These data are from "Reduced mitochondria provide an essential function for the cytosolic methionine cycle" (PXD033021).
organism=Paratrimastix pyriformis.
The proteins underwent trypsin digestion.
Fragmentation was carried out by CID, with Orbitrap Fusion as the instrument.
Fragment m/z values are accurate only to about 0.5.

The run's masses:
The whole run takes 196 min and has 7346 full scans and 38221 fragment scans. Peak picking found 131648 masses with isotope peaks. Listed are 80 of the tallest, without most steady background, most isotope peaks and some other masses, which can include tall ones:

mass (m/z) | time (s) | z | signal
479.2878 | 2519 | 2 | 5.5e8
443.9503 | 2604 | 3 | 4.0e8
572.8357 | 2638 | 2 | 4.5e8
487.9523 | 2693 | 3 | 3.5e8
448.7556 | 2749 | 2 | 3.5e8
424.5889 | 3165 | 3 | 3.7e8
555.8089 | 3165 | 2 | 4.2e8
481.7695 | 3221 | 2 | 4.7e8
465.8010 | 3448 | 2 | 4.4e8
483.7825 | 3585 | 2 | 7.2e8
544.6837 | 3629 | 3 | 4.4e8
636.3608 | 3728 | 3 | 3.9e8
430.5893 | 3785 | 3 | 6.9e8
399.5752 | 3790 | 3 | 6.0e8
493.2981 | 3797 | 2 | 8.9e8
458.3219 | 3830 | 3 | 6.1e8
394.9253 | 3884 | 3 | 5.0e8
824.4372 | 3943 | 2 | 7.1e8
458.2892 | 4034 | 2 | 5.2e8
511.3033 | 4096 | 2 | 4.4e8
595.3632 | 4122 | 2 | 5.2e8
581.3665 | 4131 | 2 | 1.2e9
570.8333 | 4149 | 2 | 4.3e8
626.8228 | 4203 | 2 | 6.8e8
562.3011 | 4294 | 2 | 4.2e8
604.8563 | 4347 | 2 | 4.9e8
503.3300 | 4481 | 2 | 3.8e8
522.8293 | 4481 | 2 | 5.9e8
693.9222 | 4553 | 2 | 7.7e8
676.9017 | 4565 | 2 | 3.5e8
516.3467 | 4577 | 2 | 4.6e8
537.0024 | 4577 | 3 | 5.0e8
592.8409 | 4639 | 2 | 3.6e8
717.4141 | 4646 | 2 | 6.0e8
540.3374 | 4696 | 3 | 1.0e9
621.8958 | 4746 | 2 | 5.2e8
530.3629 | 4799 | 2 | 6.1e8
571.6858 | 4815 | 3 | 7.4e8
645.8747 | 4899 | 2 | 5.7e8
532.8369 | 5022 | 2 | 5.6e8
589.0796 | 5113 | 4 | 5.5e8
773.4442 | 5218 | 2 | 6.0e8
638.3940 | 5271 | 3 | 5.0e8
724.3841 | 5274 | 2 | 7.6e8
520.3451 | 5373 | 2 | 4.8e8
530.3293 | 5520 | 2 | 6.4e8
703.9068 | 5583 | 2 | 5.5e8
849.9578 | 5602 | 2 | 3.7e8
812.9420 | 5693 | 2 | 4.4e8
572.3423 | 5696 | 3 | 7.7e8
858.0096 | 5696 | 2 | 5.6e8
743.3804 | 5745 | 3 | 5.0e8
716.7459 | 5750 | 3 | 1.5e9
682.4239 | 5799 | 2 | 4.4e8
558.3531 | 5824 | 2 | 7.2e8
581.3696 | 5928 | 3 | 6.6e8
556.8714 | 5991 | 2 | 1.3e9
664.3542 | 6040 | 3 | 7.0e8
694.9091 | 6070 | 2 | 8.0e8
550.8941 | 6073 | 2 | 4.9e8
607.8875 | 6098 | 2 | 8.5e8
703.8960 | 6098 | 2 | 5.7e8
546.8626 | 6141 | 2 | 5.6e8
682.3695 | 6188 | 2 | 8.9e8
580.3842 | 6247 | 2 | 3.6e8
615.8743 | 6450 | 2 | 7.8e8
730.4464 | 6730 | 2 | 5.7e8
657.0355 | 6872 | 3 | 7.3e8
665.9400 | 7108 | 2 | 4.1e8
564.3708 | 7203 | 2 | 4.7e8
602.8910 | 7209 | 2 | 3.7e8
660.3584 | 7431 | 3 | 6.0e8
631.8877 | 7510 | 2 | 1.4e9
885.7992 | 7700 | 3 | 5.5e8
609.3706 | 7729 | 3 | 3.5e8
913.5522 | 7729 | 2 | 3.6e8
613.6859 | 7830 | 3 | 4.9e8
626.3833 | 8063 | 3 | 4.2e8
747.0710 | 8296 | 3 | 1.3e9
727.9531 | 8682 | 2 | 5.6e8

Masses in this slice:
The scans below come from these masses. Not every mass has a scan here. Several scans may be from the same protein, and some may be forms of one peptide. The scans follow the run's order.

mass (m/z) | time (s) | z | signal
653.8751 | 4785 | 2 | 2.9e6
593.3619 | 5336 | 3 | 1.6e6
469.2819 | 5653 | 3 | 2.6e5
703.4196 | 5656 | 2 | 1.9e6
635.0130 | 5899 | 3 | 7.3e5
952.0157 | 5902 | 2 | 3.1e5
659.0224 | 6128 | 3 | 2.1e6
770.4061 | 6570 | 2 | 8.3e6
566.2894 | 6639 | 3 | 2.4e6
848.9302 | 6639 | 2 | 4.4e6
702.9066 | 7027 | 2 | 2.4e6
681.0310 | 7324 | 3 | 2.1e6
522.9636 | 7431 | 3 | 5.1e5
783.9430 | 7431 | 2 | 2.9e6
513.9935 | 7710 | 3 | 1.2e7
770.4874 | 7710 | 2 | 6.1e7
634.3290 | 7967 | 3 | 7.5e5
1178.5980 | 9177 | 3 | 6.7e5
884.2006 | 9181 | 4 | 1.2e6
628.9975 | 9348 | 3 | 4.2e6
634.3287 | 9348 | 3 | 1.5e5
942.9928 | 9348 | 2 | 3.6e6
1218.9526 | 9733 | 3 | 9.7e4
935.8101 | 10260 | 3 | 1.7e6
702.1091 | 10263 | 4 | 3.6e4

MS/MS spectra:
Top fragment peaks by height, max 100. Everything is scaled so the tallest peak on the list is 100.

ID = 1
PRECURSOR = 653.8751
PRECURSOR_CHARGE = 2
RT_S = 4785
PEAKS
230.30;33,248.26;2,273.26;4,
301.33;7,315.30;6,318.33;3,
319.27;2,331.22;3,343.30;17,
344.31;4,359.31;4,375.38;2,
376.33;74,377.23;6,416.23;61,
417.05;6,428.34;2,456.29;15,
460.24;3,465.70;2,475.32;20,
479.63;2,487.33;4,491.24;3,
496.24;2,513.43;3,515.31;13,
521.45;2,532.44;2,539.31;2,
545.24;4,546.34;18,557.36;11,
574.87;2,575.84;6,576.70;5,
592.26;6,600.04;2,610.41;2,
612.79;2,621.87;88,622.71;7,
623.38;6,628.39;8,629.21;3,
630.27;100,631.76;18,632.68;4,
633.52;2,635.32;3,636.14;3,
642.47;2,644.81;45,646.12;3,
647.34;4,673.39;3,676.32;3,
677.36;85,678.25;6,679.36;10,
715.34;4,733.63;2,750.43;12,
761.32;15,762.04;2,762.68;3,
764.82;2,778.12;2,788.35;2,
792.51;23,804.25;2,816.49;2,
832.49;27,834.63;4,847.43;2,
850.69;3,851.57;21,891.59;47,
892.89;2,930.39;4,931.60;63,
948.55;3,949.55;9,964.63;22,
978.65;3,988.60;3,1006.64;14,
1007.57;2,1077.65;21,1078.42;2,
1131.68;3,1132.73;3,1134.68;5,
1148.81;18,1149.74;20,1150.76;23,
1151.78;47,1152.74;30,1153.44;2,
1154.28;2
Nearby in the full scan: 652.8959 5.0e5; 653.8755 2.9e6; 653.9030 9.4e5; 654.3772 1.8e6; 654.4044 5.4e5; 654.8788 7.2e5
Peak assignments: y_1 376.33, y_2 475.32, y_3 546.34, y_4 677.36, y_5 792.51, y_6 891.59, y_7 1006.64, b_1 301.33, b_2 416.23, b_3 515.31, b_4 630.27, b_5 761.32, b_6 832.49, b_7 931.60, y_1-17 359.31, y_7-18 988.60, a_1 273.26, a_3 487.33, parent-18^2 644.81, y_1 iso1 377.23, b_2 iso1 417.05, y_4 iso1 678.25, y_7 iso1 1007.57
Best candidate: [TMT6plex]-ADVDMAVK[TMT6plex]
Estimated probability: 99%

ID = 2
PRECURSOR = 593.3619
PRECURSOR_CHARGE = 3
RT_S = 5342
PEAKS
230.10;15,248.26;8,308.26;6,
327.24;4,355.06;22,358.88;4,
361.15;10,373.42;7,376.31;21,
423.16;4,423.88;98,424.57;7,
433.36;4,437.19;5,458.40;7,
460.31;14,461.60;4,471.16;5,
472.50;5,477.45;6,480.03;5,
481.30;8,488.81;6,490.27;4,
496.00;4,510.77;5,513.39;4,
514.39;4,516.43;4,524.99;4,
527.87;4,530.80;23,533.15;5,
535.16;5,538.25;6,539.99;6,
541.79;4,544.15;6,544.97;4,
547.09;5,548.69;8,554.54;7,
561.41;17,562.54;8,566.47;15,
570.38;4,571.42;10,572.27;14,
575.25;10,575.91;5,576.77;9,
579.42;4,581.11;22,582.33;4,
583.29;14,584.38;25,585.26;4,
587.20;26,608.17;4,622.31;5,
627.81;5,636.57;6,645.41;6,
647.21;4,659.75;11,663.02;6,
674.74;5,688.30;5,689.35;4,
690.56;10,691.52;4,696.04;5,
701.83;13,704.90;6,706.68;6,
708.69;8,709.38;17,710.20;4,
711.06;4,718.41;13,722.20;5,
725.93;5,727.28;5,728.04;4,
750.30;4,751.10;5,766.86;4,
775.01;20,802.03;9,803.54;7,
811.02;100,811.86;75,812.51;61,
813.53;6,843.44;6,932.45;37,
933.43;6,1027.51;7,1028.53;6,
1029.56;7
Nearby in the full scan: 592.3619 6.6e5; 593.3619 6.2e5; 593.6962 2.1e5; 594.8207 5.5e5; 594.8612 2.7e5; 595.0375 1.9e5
Peak assignments: y_1 376.31, y_3^2 423.88, y_4^2 481.30, y_5^2 530.80, y_7^2 659.75, y_8^2 709.38, b_1 361.15, b_2 460.31, b_4 718.41, b_6 932.45, b_7^2 645.41, b_8^2 701.83, b_3-18 571.42, a_3 561.41, b_6 iso1 933.43
Best candidate: [TMT6plex]-MVEEVDK[TMT6plex]LK[TMT6plex]
Estimated probability: 99%

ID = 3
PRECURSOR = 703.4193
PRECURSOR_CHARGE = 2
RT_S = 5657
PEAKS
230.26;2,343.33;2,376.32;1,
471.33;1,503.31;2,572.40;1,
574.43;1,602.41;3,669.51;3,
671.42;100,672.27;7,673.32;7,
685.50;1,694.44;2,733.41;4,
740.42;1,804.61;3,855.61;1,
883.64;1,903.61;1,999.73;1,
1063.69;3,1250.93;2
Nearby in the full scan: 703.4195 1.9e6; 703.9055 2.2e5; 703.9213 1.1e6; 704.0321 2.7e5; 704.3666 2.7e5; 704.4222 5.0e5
Peak assignments: y_1 376.32, y_4 733.41, y_5 804.61, y_7 1063.69, b_1 343.33, b_2 503.31, b_3 602.41, b_4 673.32, b_6 883.64, a_3 574.43
Best candidate: [TMT6plex]-LC[Carbamidomethyl]VAPIM[Oxidation]K[TMT6plex]
Estimated probability: 99%

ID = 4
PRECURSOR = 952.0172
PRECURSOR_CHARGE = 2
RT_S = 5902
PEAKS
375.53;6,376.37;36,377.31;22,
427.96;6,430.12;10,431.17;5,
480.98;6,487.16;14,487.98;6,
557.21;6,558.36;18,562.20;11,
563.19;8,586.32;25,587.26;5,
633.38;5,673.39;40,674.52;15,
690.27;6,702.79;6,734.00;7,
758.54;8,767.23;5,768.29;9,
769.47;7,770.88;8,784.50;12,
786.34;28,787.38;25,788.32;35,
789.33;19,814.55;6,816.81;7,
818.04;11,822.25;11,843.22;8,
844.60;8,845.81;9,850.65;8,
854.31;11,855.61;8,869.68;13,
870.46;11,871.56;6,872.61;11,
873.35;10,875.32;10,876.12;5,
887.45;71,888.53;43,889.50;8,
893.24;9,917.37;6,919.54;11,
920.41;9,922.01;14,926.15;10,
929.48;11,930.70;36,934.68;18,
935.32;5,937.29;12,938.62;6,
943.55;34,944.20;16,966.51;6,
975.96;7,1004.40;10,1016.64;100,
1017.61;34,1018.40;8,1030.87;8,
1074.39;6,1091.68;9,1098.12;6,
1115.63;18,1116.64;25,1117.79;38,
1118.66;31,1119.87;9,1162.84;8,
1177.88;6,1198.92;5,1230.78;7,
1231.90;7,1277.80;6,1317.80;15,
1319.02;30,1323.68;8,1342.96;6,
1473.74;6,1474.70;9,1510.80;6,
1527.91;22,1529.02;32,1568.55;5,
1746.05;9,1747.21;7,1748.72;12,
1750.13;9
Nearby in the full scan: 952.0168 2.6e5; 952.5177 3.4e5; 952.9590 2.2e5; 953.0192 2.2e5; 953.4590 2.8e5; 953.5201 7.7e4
Peak assignments: y_1 376.37, y_3 562.20, y_5 788.32, y_6 919.54, y_7 1016.64, y_8 1117.79, y_9 1230.78, y_10 1317.80, y_12 1473.74, b_2 430.12, b_3 487.16, b_4 586.32, b_5 673.39, b_6 786.34, b_7 887.45, b_9 1115.63, b_13 1527.91, b_6-18 768.29, b_8-18 966.51, b_11-18 1323.68, a_4 558.36, a_6 758.54, b_3 iso1 487.98, b_4 iso1 587.26, b_5 iso1 674.52, y_5 iso1 789.33, b_7 iso1 888.53, y_7 iso1 1017.61, y_8 iso1 1118.66, y_9 iso1 1231.90
Best candidate: [TMT6plex]-AEGVSLTPMPEADK[TMT6plex]
Estimated probability: 99%

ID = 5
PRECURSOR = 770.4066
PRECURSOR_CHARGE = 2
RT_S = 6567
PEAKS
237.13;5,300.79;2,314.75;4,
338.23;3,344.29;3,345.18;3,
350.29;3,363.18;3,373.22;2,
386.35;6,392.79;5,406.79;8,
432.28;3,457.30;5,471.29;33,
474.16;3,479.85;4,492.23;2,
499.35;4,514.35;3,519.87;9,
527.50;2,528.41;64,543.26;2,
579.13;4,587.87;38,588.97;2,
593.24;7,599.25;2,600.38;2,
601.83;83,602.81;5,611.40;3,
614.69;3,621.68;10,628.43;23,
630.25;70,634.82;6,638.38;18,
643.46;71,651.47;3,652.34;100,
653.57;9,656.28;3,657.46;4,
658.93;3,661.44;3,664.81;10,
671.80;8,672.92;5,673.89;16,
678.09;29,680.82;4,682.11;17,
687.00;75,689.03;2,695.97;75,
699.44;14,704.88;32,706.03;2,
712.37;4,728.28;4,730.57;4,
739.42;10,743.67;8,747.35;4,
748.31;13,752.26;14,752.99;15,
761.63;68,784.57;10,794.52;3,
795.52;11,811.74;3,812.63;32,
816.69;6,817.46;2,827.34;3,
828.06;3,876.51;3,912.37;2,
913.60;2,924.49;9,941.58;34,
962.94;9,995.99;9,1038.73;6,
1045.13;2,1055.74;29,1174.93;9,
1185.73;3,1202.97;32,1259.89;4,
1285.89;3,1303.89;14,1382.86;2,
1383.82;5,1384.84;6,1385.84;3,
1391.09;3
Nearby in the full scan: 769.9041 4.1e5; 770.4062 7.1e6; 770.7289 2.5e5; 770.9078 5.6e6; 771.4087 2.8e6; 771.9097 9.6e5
Peak assignments: y_2 237.13, y_3 338.23, y_5 599.25, y_6 728.28, y_8 912.37, b_1 386.35, b_2 499.35, b_3 628.43, b_4 699.44, b_5 812.63, b_6 941.58, b_7 1055.74, b_7^2 528.41, b_8 1202.97, b_9 1303.89, b_10^2 695.97, b_3-17 611.40, b_5-18 794.52, b_5-17 795.52, b_6-17 924.49, b_7-17 1038.73, b_8-17 1185.73, b_9-18 1285.89, a_3 600.38, a_5 784.57, a_2 or b_6^2 471.29, parent-18^2 761.63
Best candidate: [TMT6plex]-RIEAIENFTSM
Estimated probability: 99%

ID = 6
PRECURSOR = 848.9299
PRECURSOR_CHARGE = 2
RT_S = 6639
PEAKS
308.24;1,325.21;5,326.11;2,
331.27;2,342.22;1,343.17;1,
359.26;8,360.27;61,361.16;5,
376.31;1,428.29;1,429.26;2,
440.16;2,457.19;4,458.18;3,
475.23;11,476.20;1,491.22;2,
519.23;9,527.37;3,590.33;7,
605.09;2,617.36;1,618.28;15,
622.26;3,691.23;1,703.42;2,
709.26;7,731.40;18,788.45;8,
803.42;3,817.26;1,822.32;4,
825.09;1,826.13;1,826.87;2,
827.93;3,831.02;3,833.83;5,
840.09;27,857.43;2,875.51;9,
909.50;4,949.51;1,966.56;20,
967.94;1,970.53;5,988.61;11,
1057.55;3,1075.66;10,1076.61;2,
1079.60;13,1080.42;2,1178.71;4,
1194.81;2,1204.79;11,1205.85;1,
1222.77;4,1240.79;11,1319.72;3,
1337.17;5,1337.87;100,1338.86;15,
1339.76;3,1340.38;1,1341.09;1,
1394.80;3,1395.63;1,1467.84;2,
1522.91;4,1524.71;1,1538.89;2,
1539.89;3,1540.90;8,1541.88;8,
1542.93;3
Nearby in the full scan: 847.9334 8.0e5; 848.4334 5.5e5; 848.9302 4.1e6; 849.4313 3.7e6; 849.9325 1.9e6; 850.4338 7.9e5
Peak assignments: y_3 360.27, y_4 475.23, y_5 622.26, y_6 709.26, y_7 822.32, y_8 909.50, y_9 966.56, y_10 1079.60, y_11 1178.71, b_1 359.26, b_2 519.23, b_3 618.28, b_4 731.40, b_5 788.45, b_6 875.51, b_7 988.61, b_8 1075.66, b_9 1222.77, b_10 1337.87, b_11 1394.80, b_12 1522.91, y_4-18 457.19, b_6-18 857.43, b_7-18 970.53, b_8-18 1057.55, b_9-18 1204.79, b_10-18 1319.72, a_1 331.27, a_2 491.22, a_3 590.33, a_4 703.42, parent-18^2 840.09, y_3 iso1 361.16, y_4 iso1 476.20, b_8 iso1 1076.61, y_10 iso1 1080.42, b_9-18 iso1 1205.85, b_10 iso1 1338.86, b_11 iso1 1395.63
Best candidate: [TMT6plex]-EC[Carbamidomethyl]VLGSLSFN[Deamidated]GQR
Estimated probability: 98%

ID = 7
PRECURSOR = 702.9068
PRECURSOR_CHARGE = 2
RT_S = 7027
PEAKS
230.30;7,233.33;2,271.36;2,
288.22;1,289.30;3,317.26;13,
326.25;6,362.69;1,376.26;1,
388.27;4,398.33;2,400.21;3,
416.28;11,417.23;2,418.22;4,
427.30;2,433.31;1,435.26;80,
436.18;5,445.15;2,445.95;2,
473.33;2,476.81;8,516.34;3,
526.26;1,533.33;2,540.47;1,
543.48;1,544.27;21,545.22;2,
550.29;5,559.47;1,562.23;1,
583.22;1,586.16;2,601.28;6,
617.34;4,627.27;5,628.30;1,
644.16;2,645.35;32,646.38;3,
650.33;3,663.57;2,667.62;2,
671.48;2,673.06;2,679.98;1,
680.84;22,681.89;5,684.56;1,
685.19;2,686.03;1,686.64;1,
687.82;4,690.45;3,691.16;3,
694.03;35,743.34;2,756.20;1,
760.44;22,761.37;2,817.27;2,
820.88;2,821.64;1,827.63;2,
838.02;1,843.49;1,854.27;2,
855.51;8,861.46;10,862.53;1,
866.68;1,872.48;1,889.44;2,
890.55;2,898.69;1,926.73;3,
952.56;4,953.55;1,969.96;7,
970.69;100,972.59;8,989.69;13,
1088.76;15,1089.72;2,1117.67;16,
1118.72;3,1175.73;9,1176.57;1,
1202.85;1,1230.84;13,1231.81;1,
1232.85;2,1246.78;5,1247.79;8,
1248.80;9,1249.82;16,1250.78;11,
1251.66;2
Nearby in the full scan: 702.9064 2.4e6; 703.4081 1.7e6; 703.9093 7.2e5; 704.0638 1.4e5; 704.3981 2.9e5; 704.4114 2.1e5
Peak assignments: y_3 435.26, y_4 550.29, y_6 760.44, y_7 861.46, y_8 989.69, y_9 1088.76, b_1 317.26, b_2 416.28, b_3 544.27, b_4 645.35, b_6 855.51, b_7 970.69, b_8 1117.67, b_9 1230.84, y_3-17 418.22, y_4-17 533.33, y_6-17 743.34, y_8-17 972.59, b_4-18 627.27, b_7-18 952.56, a_1 289.30, a_2 388.27, a_3 516.34, a_4 617.34, parent-18^2 694.03, y_3 iso1 436.18, b_3 iso1 545.22, y_6 iso1 761.37, y_7 iso1 862.53, y_9 iso1 1089.72, b_8 iso1 1118.72, b_9 iso1 1231.81
Best candidate: [TMT6plex]-SVQTPLDFIR
Estimated probability: 99%

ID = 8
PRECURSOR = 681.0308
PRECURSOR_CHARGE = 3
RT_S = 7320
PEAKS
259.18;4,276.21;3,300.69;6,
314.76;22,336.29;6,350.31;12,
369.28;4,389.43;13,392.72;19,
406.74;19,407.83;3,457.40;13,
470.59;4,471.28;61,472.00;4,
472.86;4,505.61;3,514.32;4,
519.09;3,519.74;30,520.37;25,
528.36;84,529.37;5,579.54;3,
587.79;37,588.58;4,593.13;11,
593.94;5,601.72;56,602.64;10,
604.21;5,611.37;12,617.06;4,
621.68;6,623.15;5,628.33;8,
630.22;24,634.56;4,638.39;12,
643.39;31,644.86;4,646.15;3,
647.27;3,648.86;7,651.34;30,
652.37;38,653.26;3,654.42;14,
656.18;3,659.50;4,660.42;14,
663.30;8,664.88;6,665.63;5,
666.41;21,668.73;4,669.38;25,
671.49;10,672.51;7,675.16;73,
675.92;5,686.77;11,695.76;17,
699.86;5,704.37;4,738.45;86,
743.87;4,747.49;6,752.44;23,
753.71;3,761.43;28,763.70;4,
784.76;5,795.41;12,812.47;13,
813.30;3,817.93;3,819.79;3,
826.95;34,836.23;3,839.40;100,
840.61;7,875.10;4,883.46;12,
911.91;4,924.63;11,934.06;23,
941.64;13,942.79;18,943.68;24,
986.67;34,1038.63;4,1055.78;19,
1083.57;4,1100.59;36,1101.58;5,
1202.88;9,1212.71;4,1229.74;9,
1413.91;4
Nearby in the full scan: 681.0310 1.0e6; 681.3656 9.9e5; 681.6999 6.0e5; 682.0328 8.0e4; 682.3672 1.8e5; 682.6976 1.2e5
Against scan 5, the neutral mass is about 501.27 Da heavier. Shared peaks include that scan's b_3, b_5, b_6, b_7, b_7^2, b_8 and b_10^2. Shifted by that mass: scan 5's y_2 to 738.45 (y_6 here), y_3 to 839.40 (y_7 here), y_5 to 1100.59 (y_9 here), y_6 to 1229.74 (y_10 here), y_8 to 1413.91 (y_12 here).
Peak assignments: y_2 276.21, y_3 389.43, y_4 520.37, y_5 651.34, y_6 738.45, y_7 839.40, y_8 986.67, y_9 1100.59, y_10 1229.74, y_12 1413.91, b_3 628.33, b_3^2 314.76, b_4^2 350.31, b_5 812.47, b_5^2 406.74, b_6 941.64, b_7 1055.78, b_7^2 528.36, b_8 1202.88, b_8^2 601.72, b_9^2 652.37, b_10^2 695.76, b_11^2 761.43, b_12^2 826.95, b_13^2 883.46, b_14^2 934.06, y_2-17 259.18, b_3-17 611.37, b_6-17 924.63, b_8-18^2 593.13, b_9-18^2 643.39, b_11-18^2 752.44, a_2 or b_6^2 471.28, parent-18^3 675.16, b_5 iso1 813.30, y_9 iso1 1101.58
Best candidate: [TMT6plex]-RIEAIENFTSMMITR
Estimated probability: 99%

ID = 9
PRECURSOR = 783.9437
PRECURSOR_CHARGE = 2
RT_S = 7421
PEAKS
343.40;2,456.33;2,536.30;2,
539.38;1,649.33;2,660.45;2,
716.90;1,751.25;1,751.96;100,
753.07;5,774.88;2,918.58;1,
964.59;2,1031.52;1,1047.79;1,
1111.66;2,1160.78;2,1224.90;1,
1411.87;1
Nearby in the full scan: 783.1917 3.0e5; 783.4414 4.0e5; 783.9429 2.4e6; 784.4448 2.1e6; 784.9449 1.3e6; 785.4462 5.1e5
Peak assignments: y_2 536.30, y_5 964.59, b_1 343.40, b_2 456.33, b_5 918.58, parent-18^2 774.88
Best candidate: [TMT6plex]-LLM[Oxidation]WEIC[Carbamidomethyl]K[TMT6plex]
Estimated probability: 90%

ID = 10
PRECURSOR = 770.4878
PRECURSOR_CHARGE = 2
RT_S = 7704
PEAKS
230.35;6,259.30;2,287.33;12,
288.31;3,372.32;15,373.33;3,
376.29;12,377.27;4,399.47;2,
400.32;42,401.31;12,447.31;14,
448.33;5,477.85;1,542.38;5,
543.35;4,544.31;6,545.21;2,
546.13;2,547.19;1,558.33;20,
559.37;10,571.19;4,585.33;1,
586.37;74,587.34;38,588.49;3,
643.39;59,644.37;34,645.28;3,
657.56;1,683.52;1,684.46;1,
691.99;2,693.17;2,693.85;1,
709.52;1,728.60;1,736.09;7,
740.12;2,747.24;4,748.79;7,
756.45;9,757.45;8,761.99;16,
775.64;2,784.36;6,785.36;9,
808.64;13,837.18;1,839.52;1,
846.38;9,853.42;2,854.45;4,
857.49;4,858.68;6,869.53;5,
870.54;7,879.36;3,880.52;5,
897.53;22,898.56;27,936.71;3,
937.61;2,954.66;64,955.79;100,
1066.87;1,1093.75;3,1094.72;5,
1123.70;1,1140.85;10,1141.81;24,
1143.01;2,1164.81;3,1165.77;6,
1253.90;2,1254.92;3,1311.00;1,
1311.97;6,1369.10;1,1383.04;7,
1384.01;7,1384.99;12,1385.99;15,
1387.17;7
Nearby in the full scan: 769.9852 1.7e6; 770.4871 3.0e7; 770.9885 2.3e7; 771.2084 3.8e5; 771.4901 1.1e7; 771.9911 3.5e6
Peak assignments: y_1 376.29, y_2 447.31, y_4 643.39, y_5 756.45, y_6 857.49, y_7 954.66, y_8 1140.85, b_1 287.33, b_2 400.32, b_3 586.37, b_5 784.36, b_6 897.53, b_8 1093.75, b_9 1164.81, y_7-18 936.71, a_1 259.30, a_2 372.32, a_3 558.33, a_6 869.53, y_1 iso1 377.27, b_2 iso1 401.31, y_2 iso1 448.33, b_3 iso1 587.34
Best candidate: [TMT6plex]-GLWPTLPVAK[TMT6plex]
Estimated probability: 99%

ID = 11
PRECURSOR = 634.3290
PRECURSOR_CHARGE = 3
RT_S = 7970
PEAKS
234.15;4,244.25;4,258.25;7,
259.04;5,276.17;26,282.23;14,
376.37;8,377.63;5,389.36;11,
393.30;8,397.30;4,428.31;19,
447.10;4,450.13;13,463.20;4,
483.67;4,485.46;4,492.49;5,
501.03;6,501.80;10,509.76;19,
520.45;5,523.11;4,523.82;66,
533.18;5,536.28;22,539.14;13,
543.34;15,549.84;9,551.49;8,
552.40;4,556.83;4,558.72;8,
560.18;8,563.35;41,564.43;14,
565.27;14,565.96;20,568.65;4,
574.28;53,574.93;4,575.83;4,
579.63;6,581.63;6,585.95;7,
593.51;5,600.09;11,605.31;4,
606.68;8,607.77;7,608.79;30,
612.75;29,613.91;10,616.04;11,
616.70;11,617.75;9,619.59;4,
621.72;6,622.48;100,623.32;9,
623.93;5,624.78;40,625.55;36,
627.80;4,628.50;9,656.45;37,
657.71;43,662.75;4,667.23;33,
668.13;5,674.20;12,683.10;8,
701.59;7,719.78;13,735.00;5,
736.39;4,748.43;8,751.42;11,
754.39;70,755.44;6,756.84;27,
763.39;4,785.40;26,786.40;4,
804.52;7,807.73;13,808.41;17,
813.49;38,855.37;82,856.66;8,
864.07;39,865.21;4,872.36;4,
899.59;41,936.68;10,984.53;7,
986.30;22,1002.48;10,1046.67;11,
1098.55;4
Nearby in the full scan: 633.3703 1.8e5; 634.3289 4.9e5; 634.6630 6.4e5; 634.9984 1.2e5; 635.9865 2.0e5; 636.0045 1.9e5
Compared with scan 8, the neutral mass is about 140.11 Da lighter. Recurring here: scan 8's y_2 and y_3. Shifted by that mass, divided by the ion's charge: scan 8's b_12^2 to 756.84 (b_11^2 here), b_13^2 to 813.49 (b_12^2 here), b_14^2 to 864.07 (b_13^2 here).
Peak assignments: y_2 276.17, y_3 389.36, y_4 536.28, y_5 667.23, y_6 754.39, y_7 855.37, y_7^2 428.31, y_8 1002.48, y_8^2 501.80, y_9^2 558.72, b_3 543.34, b_4 656.45, b_5 785.40, b_6 899.59, b_7 1046.67, b_7^2 523.82, b_8^2 574.28, b_11^2 756.84, b_12^2 813.49, b_13^2 864.07, y_2-18 258.25, y_6-18 736.39, y_9-18 1098.55, b_9-18^2 608.79, y_5 iso1 668.13, y_6 iso1 755.44, b_5 iso1 786.40
Best candidate: [TMT6plex]-IEAIENFTSMM[Oxidation]ITR
Estimated probability: 80%
Other candidates: [TMT6plex]-IEAIENFTSM[Oxidation]MITR - 15%
Same sequence; the site is what is uncertain.

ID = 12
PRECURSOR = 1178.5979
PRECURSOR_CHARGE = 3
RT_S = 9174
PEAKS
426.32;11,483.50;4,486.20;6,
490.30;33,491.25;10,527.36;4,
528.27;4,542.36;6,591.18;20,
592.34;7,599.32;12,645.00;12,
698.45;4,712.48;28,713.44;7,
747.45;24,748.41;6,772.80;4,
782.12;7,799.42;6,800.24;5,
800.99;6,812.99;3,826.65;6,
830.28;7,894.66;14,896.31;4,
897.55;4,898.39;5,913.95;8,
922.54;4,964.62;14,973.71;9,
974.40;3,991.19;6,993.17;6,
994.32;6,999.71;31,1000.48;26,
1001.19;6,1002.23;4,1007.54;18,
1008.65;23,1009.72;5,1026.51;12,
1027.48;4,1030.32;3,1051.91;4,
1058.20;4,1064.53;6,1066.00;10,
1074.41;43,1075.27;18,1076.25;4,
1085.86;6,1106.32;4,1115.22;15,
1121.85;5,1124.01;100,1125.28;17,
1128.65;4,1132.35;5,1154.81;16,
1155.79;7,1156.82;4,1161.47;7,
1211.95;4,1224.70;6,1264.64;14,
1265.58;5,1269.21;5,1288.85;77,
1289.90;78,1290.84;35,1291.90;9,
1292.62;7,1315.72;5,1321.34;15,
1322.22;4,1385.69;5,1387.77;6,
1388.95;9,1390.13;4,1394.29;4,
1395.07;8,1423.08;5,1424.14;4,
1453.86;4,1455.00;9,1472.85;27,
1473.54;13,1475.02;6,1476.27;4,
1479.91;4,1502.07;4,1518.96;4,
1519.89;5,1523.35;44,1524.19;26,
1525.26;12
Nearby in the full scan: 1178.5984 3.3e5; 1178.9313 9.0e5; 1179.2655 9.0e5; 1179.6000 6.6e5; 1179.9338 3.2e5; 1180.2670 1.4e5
Peak assignments: y_4 490.30, y_5 591.18, y_7 747.45, y_8 894.66, y_9 1007.54, y_12 1288.85, y_12^2 645.00, y_13 1387.77, y_14 1518.96, b_3 486.20, b_4 599.32, b_5 712.48, b_6 826.65, b_7 897.55, b_8 1026.51, b_9 1154.81, b_13 1453.86, b_19^2 1074.41, b_20^2 1124.01, b_18-18^2 999.71, b_18^2 or b_8-18 1008.65, y_4 iso1 491.25, y_5 iso1 592.34, b_5 iso1 713.44, y_7 iso1 748.41, b_8 iso1 1027.48, b_9 iso1 1155.79, y_12 iso1 1289.90
Best candidate: [TMT6plex]-GAQLINAEQGGGQC[Carbamidomethyl]TETAMVPAILFGVTPAM[Oxidation]R
Estimated probability: 99%

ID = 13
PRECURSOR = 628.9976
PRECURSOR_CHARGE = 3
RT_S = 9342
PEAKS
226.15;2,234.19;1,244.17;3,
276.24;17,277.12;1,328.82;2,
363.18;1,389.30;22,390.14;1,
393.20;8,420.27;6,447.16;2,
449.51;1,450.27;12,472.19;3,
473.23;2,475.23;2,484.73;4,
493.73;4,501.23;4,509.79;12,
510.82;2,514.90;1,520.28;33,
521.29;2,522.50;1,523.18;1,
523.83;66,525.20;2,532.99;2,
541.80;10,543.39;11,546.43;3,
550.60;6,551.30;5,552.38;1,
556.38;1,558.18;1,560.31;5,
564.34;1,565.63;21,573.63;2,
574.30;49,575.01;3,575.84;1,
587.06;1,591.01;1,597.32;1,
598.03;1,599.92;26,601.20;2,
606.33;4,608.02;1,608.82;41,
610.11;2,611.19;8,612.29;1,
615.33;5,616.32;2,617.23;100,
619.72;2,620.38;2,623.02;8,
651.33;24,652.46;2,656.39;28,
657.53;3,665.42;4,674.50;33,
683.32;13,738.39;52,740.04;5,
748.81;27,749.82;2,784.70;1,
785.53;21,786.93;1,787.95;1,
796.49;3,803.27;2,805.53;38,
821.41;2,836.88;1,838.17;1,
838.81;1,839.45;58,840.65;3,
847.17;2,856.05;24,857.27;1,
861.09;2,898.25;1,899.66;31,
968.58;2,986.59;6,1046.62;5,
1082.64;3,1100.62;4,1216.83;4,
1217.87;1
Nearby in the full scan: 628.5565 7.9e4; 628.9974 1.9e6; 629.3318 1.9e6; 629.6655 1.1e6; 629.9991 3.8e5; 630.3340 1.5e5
Against scan 8, the neutral mass is about 156.10 Da lighter. The peaks in common include scan 8's y_2, y_3, y_4, y_5, y_6, y_7, y_8 and y_9. Shifted by that mass, divided by the ion's charge: that scan's b_3 to 472.19 (b_2 here), b_5 to 656.39 (b_4 here), b_6 to 785.53 (b_5 here), b_7 to 899.66 (b_6 here), b_7^2 to 450.27 (b_6^2 here).
Peak assignments: y_2 276.24, y_3 389.30, y_4 520.28, y_5 651.33, y_6 738.39, y_7 839.45, y_7^2 420.27, y_8 986.59, y_8^2 493.73, y_9 1100.62, y_10^2 615.33, b_2 472.19, b_3 543.39, b_4 656.39, b_5 785.53, b_5^2 393.20, b_6 899.66, b_6^2 450.27, b_7 1046.62, b_7^2 523.83, b_8^2 574.30, b_10^2 683.32, b_11^2 748.81, b_12^2 805.53, b_13^2 856.05, y_7-18 821.41, y_9-18^2 541.80, y_10-18^2 606.33, b_8-18^2 565.63, b_9-18^2 608.82, b_10-18^2 674.50, b_11-18^2 740.04, b_12-18^2 796.49, b_13-18^2 847.17, parent-18^3 623.02, y_3 iso1 390.14, y_4 iso1 521.29, y_5 iso1 652.46, b_4 iso1 657.53, y_7 iso1 840.65
Best candidate: [TMT6plex]-IEAIENFTSMMITR
Estimated probability: 99%

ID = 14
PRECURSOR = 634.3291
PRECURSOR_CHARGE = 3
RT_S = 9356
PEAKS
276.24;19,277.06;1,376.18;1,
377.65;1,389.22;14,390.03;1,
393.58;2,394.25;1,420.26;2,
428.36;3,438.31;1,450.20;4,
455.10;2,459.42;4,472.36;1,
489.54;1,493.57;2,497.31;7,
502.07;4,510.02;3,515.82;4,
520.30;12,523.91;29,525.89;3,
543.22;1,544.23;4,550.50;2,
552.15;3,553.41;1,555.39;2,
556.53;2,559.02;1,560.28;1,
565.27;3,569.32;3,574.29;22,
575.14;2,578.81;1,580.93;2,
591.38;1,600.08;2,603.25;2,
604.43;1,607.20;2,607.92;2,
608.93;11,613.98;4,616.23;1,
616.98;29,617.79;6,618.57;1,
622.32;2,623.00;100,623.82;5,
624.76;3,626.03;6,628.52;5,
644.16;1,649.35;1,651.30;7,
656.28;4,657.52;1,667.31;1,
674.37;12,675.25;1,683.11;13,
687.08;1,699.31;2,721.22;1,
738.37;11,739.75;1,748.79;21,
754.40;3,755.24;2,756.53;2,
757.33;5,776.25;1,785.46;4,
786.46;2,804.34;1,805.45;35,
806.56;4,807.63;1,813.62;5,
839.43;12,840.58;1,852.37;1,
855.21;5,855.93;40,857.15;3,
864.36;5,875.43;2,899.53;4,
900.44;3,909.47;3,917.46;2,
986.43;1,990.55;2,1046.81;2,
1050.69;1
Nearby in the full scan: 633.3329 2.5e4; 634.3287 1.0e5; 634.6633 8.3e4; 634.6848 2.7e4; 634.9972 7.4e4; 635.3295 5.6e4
Compared with scan 13, the neutral mass is about 15.99 Da heavier. The peaks in common include scan 13's b_4, b_5, b_6, b_7^2, b_8^2, y_2, y_3 and y_4. Moved by the same mass, divided by the ion's charge: that scan's y_6 to 754.40, y_7^2 to 428.36, y_10^2 to 623.00.
Peak assignments: y_2 276.24, y_3 389.22, y_4 520.30, y_6 754.40, y_7^2 428.36, y_10^2 623.00, b_4 656.28, b_5 785.46, b_6 899.53, b_7^2 523.91, b_8^2 574.29, b_9-18^2 608.93, y_3 iso1 390.03, y_6 iso1 755.24, b_5 iso1 786.46, b_6 iso1 900.44
Best candidate: [TMT6plex]-IEAIENFTSM[Oxidation]MITR
Estimated probability: 85%
Other candidates: [TMT6plex]-IEAIENFTSMM[Oxidation]ITR - 10%
Same sequence; the site is what is uncertain.

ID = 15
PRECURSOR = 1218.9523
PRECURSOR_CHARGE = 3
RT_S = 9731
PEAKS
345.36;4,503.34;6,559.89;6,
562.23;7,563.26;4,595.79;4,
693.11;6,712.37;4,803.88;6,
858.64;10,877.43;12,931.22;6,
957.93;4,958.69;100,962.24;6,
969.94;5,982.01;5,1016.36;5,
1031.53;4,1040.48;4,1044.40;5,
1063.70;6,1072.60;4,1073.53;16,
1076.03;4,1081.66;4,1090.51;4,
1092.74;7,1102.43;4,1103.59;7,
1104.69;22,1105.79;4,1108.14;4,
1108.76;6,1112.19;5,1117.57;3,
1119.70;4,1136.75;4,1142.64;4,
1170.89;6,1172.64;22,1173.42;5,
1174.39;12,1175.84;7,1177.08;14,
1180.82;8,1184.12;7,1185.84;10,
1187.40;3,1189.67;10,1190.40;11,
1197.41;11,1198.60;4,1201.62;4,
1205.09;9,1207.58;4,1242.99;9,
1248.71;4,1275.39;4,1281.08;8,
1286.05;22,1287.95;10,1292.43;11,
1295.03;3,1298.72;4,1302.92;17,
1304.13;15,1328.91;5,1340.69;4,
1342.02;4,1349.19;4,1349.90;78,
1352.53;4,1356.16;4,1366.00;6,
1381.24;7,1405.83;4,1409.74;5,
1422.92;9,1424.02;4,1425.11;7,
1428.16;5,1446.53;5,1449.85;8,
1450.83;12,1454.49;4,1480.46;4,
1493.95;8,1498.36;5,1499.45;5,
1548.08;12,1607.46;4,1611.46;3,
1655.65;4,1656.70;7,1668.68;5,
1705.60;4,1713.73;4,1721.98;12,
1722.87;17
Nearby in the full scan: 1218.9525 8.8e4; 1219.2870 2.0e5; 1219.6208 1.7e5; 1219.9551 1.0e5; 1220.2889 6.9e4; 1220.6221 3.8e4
Peak assignments: y_4 562.23, y_8 958.69, y_9 1073.53, y_10 1172.64, y_12 1422.92, y_13 1493.95, y_30^3 1104.69, b_1 345.36, b_6 877.43, b_9 1189.67, b_10 1302.92, b_11 1449.85, b_14 1721.98, b_18^2 1081.66, b_20^2 1185.84, b_28^2 1611.46, y_12-17 1405.83, y_21^2 or b_20-18^2 1177.08, y_12 iso1 1424.02
Best candidate: [TMT6plex]-DSPYGQQLAIFGTNPTEIAHLVDPLAN[Deamidated]QVC[Carbamidomethyl]R
Estimated probability: 65%
Other candidates: [TMT6plex]-DSPYGQQLAIFGTNPTEIAHLVDPLANQ[Deamidated]VC[Carbamidomethyl]R - 30%
Same sequence; the site is what is uncertain.

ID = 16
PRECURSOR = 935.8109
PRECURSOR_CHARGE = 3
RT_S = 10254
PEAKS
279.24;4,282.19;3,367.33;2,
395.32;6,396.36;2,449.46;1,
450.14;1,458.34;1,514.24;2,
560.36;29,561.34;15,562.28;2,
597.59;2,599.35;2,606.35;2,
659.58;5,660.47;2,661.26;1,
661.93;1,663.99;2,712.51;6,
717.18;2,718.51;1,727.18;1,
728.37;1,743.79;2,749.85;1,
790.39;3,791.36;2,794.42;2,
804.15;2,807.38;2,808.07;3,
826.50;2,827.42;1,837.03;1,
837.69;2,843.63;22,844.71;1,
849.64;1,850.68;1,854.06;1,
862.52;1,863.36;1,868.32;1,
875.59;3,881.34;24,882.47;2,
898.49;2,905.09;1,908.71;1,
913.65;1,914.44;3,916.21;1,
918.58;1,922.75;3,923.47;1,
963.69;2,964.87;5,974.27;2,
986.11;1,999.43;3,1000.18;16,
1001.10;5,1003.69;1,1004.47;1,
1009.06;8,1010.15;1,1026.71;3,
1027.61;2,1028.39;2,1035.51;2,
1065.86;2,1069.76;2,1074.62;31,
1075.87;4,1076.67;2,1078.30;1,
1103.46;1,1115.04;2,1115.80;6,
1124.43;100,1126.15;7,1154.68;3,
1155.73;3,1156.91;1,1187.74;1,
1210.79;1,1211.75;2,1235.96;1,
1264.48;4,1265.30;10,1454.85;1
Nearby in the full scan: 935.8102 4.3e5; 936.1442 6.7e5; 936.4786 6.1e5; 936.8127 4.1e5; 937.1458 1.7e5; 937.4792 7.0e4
Relative to scan 12, this peptide measures about 728.36 Da lighter. Shared peaks include scan 12's b_5, b_6, b_8 and b_9. Shifted by that mass: that scan's y_9 to 279.24 (y_2 here), y_12 to 560.36 (y_5 here), y_13 to 659.58 (y_6 here), y_14 to 790.39 (y_7 here).
Peak assignments: y_2 279.24, y_5 560.36, y_6 659.58, y_7 790.39, b_5 712.51, b_6 826.50, b_8 1026.71, b_9 1154.68, b_14^2 807.38, y_8-18 843.63, y_6 iso1 660.47, y_7 iso1 791.36, b_6 iso1 827.42, y_8-18 iso1 844.71, b_8 iso1 1027.61, b_9 iso1 1155.73
Best candidate: [TMT6plex]-GAQLINAEQGGGQC[Carbamidomethyl]TETAMVPAILF
Estimated probability: 90%

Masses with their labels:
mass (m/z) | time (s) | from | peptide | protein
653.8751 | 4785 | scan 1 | [TMT6plex]-ADVDMAVK[TMT6plex] | Succinate-semialdehyde dehydrogenase, mitochondrial (A0ABQ8UZC9)
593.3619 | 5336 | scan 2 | [TMT6plex]-MVEEVDK[TMT6plex]LK[TMT6plex] | Succinate-semialdehyde dehydrogenase, mitochondrial (A0ABQ8UZC9)
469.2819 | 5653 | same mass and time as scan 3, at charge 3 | [TMT6plex]-LC[Carbamidomethyl]VAPIM[Oxidation]K[TMT6plex] | Succinate-semialdehyde dehydrogenase, mitochondrial (A0ABQ8UZC9)
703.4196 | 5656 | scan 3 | [TMT6plex]-LC[Carbamidomethyl]VAPIM[Oxidation]K[TMT6plex] | Succinate-semialdehyde dehydrogenase, mitochondrial (A0ABQ8UZC9)
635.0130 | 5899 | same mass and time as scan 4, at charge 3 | [TMT6plex]-AEGVSLTPMPEADK[TMT6plex] | Succinate-semialdehyde dehydrogenase, mitochondrial (A0ABQ8UZC9)
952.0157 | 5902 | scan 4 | [TMT6plex]-AEGVSLTPMPEADK[TMT6plex] | Succinate-semialdehyde dehydrogenase, mitochondrial (A0ABQ8UZC9)
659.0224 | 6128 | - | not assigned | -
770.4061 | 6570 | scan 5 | [TMT6plex]-RIEAIENFTSM | Succinate-semialdehyde dehydrogenase, mitochondrial (A0ABQ8UZC9)
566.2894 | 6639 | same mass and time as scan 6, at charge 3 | [TMT6plex]-EC[Carbamidomethyl]VLGSLSFN[Deamidated]GQR | Succinate-semialdehyde dehydrogenase, mitochondrial (A0ABQ8UZC9)
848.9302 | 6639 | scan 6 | [TMT6plex]-EC[Carbamidomethyl]VLGSLSFN[Deamidated]GQR | Succinate-semialdehyde dehydrogenase, mitochondrial (A0ABQ8UZC9)
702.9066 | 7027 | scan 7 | [TMT6plex]-SVQTPLDFIR | Succinate-semialdehyde dehydrogenase, mitochondrial (A0ABQ8UZC9)
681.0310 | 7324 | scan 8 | [TMT6plex]-RIEAIENFTSMMITR | Succinate-semialdehyde dehydrogenase, mitochondrial (A0ABQ8UZC9)
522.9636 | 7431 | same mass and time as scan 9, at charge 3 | [TMT6plex]-LLM[Oxidation]WEIC[Carbamidomethyl]K[TMT6plex] | Succinate-semialdehyde dehydrogenase, mitochondrial (A0ABQ8UZC9)
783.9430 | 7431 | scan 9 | [TMT6plex]-LLM[Oxidation]WEIC[Carbamidomethyl]K[TMT6plex] | Succinate-semialdehyde dehydrogenase, mitochondrial (A0ABQ8UZC9)
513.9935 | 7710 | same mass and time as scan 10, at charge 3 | [TMT6plex]-GLWPTLPVAK[TMT6plex] | Succinate-semialdehyde dehydrogenase, mitochondrial (A0ABQ8UZC9)
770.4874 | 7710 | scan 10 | [TMT6plex]-GLWPTLPVAK[TMT6plex] | Succinate-semialdehyde dehydrogenase, mitochondrial (A0ABQ8UZC9)
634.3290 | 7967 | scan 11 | [TMT6plex]-IEAIENFTSMM[Oxidation]ITR (site uncertain) | Succinate-semialdehyde dehydrogenase, mitochondrial (A0ABQ8UZC9)
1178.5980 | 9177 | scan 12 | [TMT6plex]-GAQLINAEQGGGQC[Carbamidomethyl]TETAMVPAILFGVTPAM[Oxidation]R | Succinate-semialdehyde dehydrogenase, mitochondrial (A0ABQ8UZC9)
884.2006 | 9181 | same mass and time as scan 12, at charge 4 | [TMT6plex]-GAQLINAEQGGGQC[Carbamidomethyl]TETAMVPAILFGVTPAM[Oxidation]R | Succinate-semialdehyde dehydrogenase, mitochondrial (A0ABQ8UZC9)
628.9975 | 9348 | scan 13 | [TMT6plex]-IEAIENFTSMMITR | Succinate-semialdehyde dehydrogenase, mitochondrial (A0ABQ8UZC9)
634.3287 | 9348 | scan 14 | [TMT6plex]-IEAIENFTSM[Oxidation]MITR (site uncertain) | Succinate-semialdehyde dehydrogenase, mitochondrial (A0ABQ8UZC9)
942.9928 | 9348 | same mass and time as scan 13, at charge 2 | [TMT6plex]-IEAIENFTSMMITR | Succinate-semialdehyde dehydrogenase, mitochondrial (A0ABQ8UZC9)
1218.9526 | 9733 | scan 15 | [TMT6plex]-DSPYGQQLAIFGTNPTEIAHLVDPLAN[Deamidated]QVC[Carbamidomethyl]R (site uncertain) | Succinate-semialdehyde dehydrogenase, mitochondrial (A0ABQ8UZC9)
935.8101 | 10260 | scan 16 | [TMT6plex]-GAQLINAEQGGGQC[Carbamidomethyl]TETAMVPAILF | Succinate-semialdehyde dehydrogenase, mitochondrial (A0ABQ8UZC9)
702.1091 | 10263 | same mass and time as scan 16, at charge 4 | [TMT6plex]-GAQLINAEQGGGQC[Carbamidomethyl]TETAMVPAILF | Succinate-semialdehyde dehydrogenase, mitochondrial (A0ABQ8UZC9)

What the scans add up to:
- Scans 1, 2, 3, 4, 5, 6, 7, 8, 9, 10, 11, 12, 13, 14, 15 and 16: 14 peptides of Succinate-semialdehyde dehydrogenase, mitochondrial (PAPYR_1330, A0ABQ8UZC9). These scans cover residues 119-143, 150-157, 270-277, 324-344, 365-373, 379-392, 407-438 and 456-496 of its 568 residues.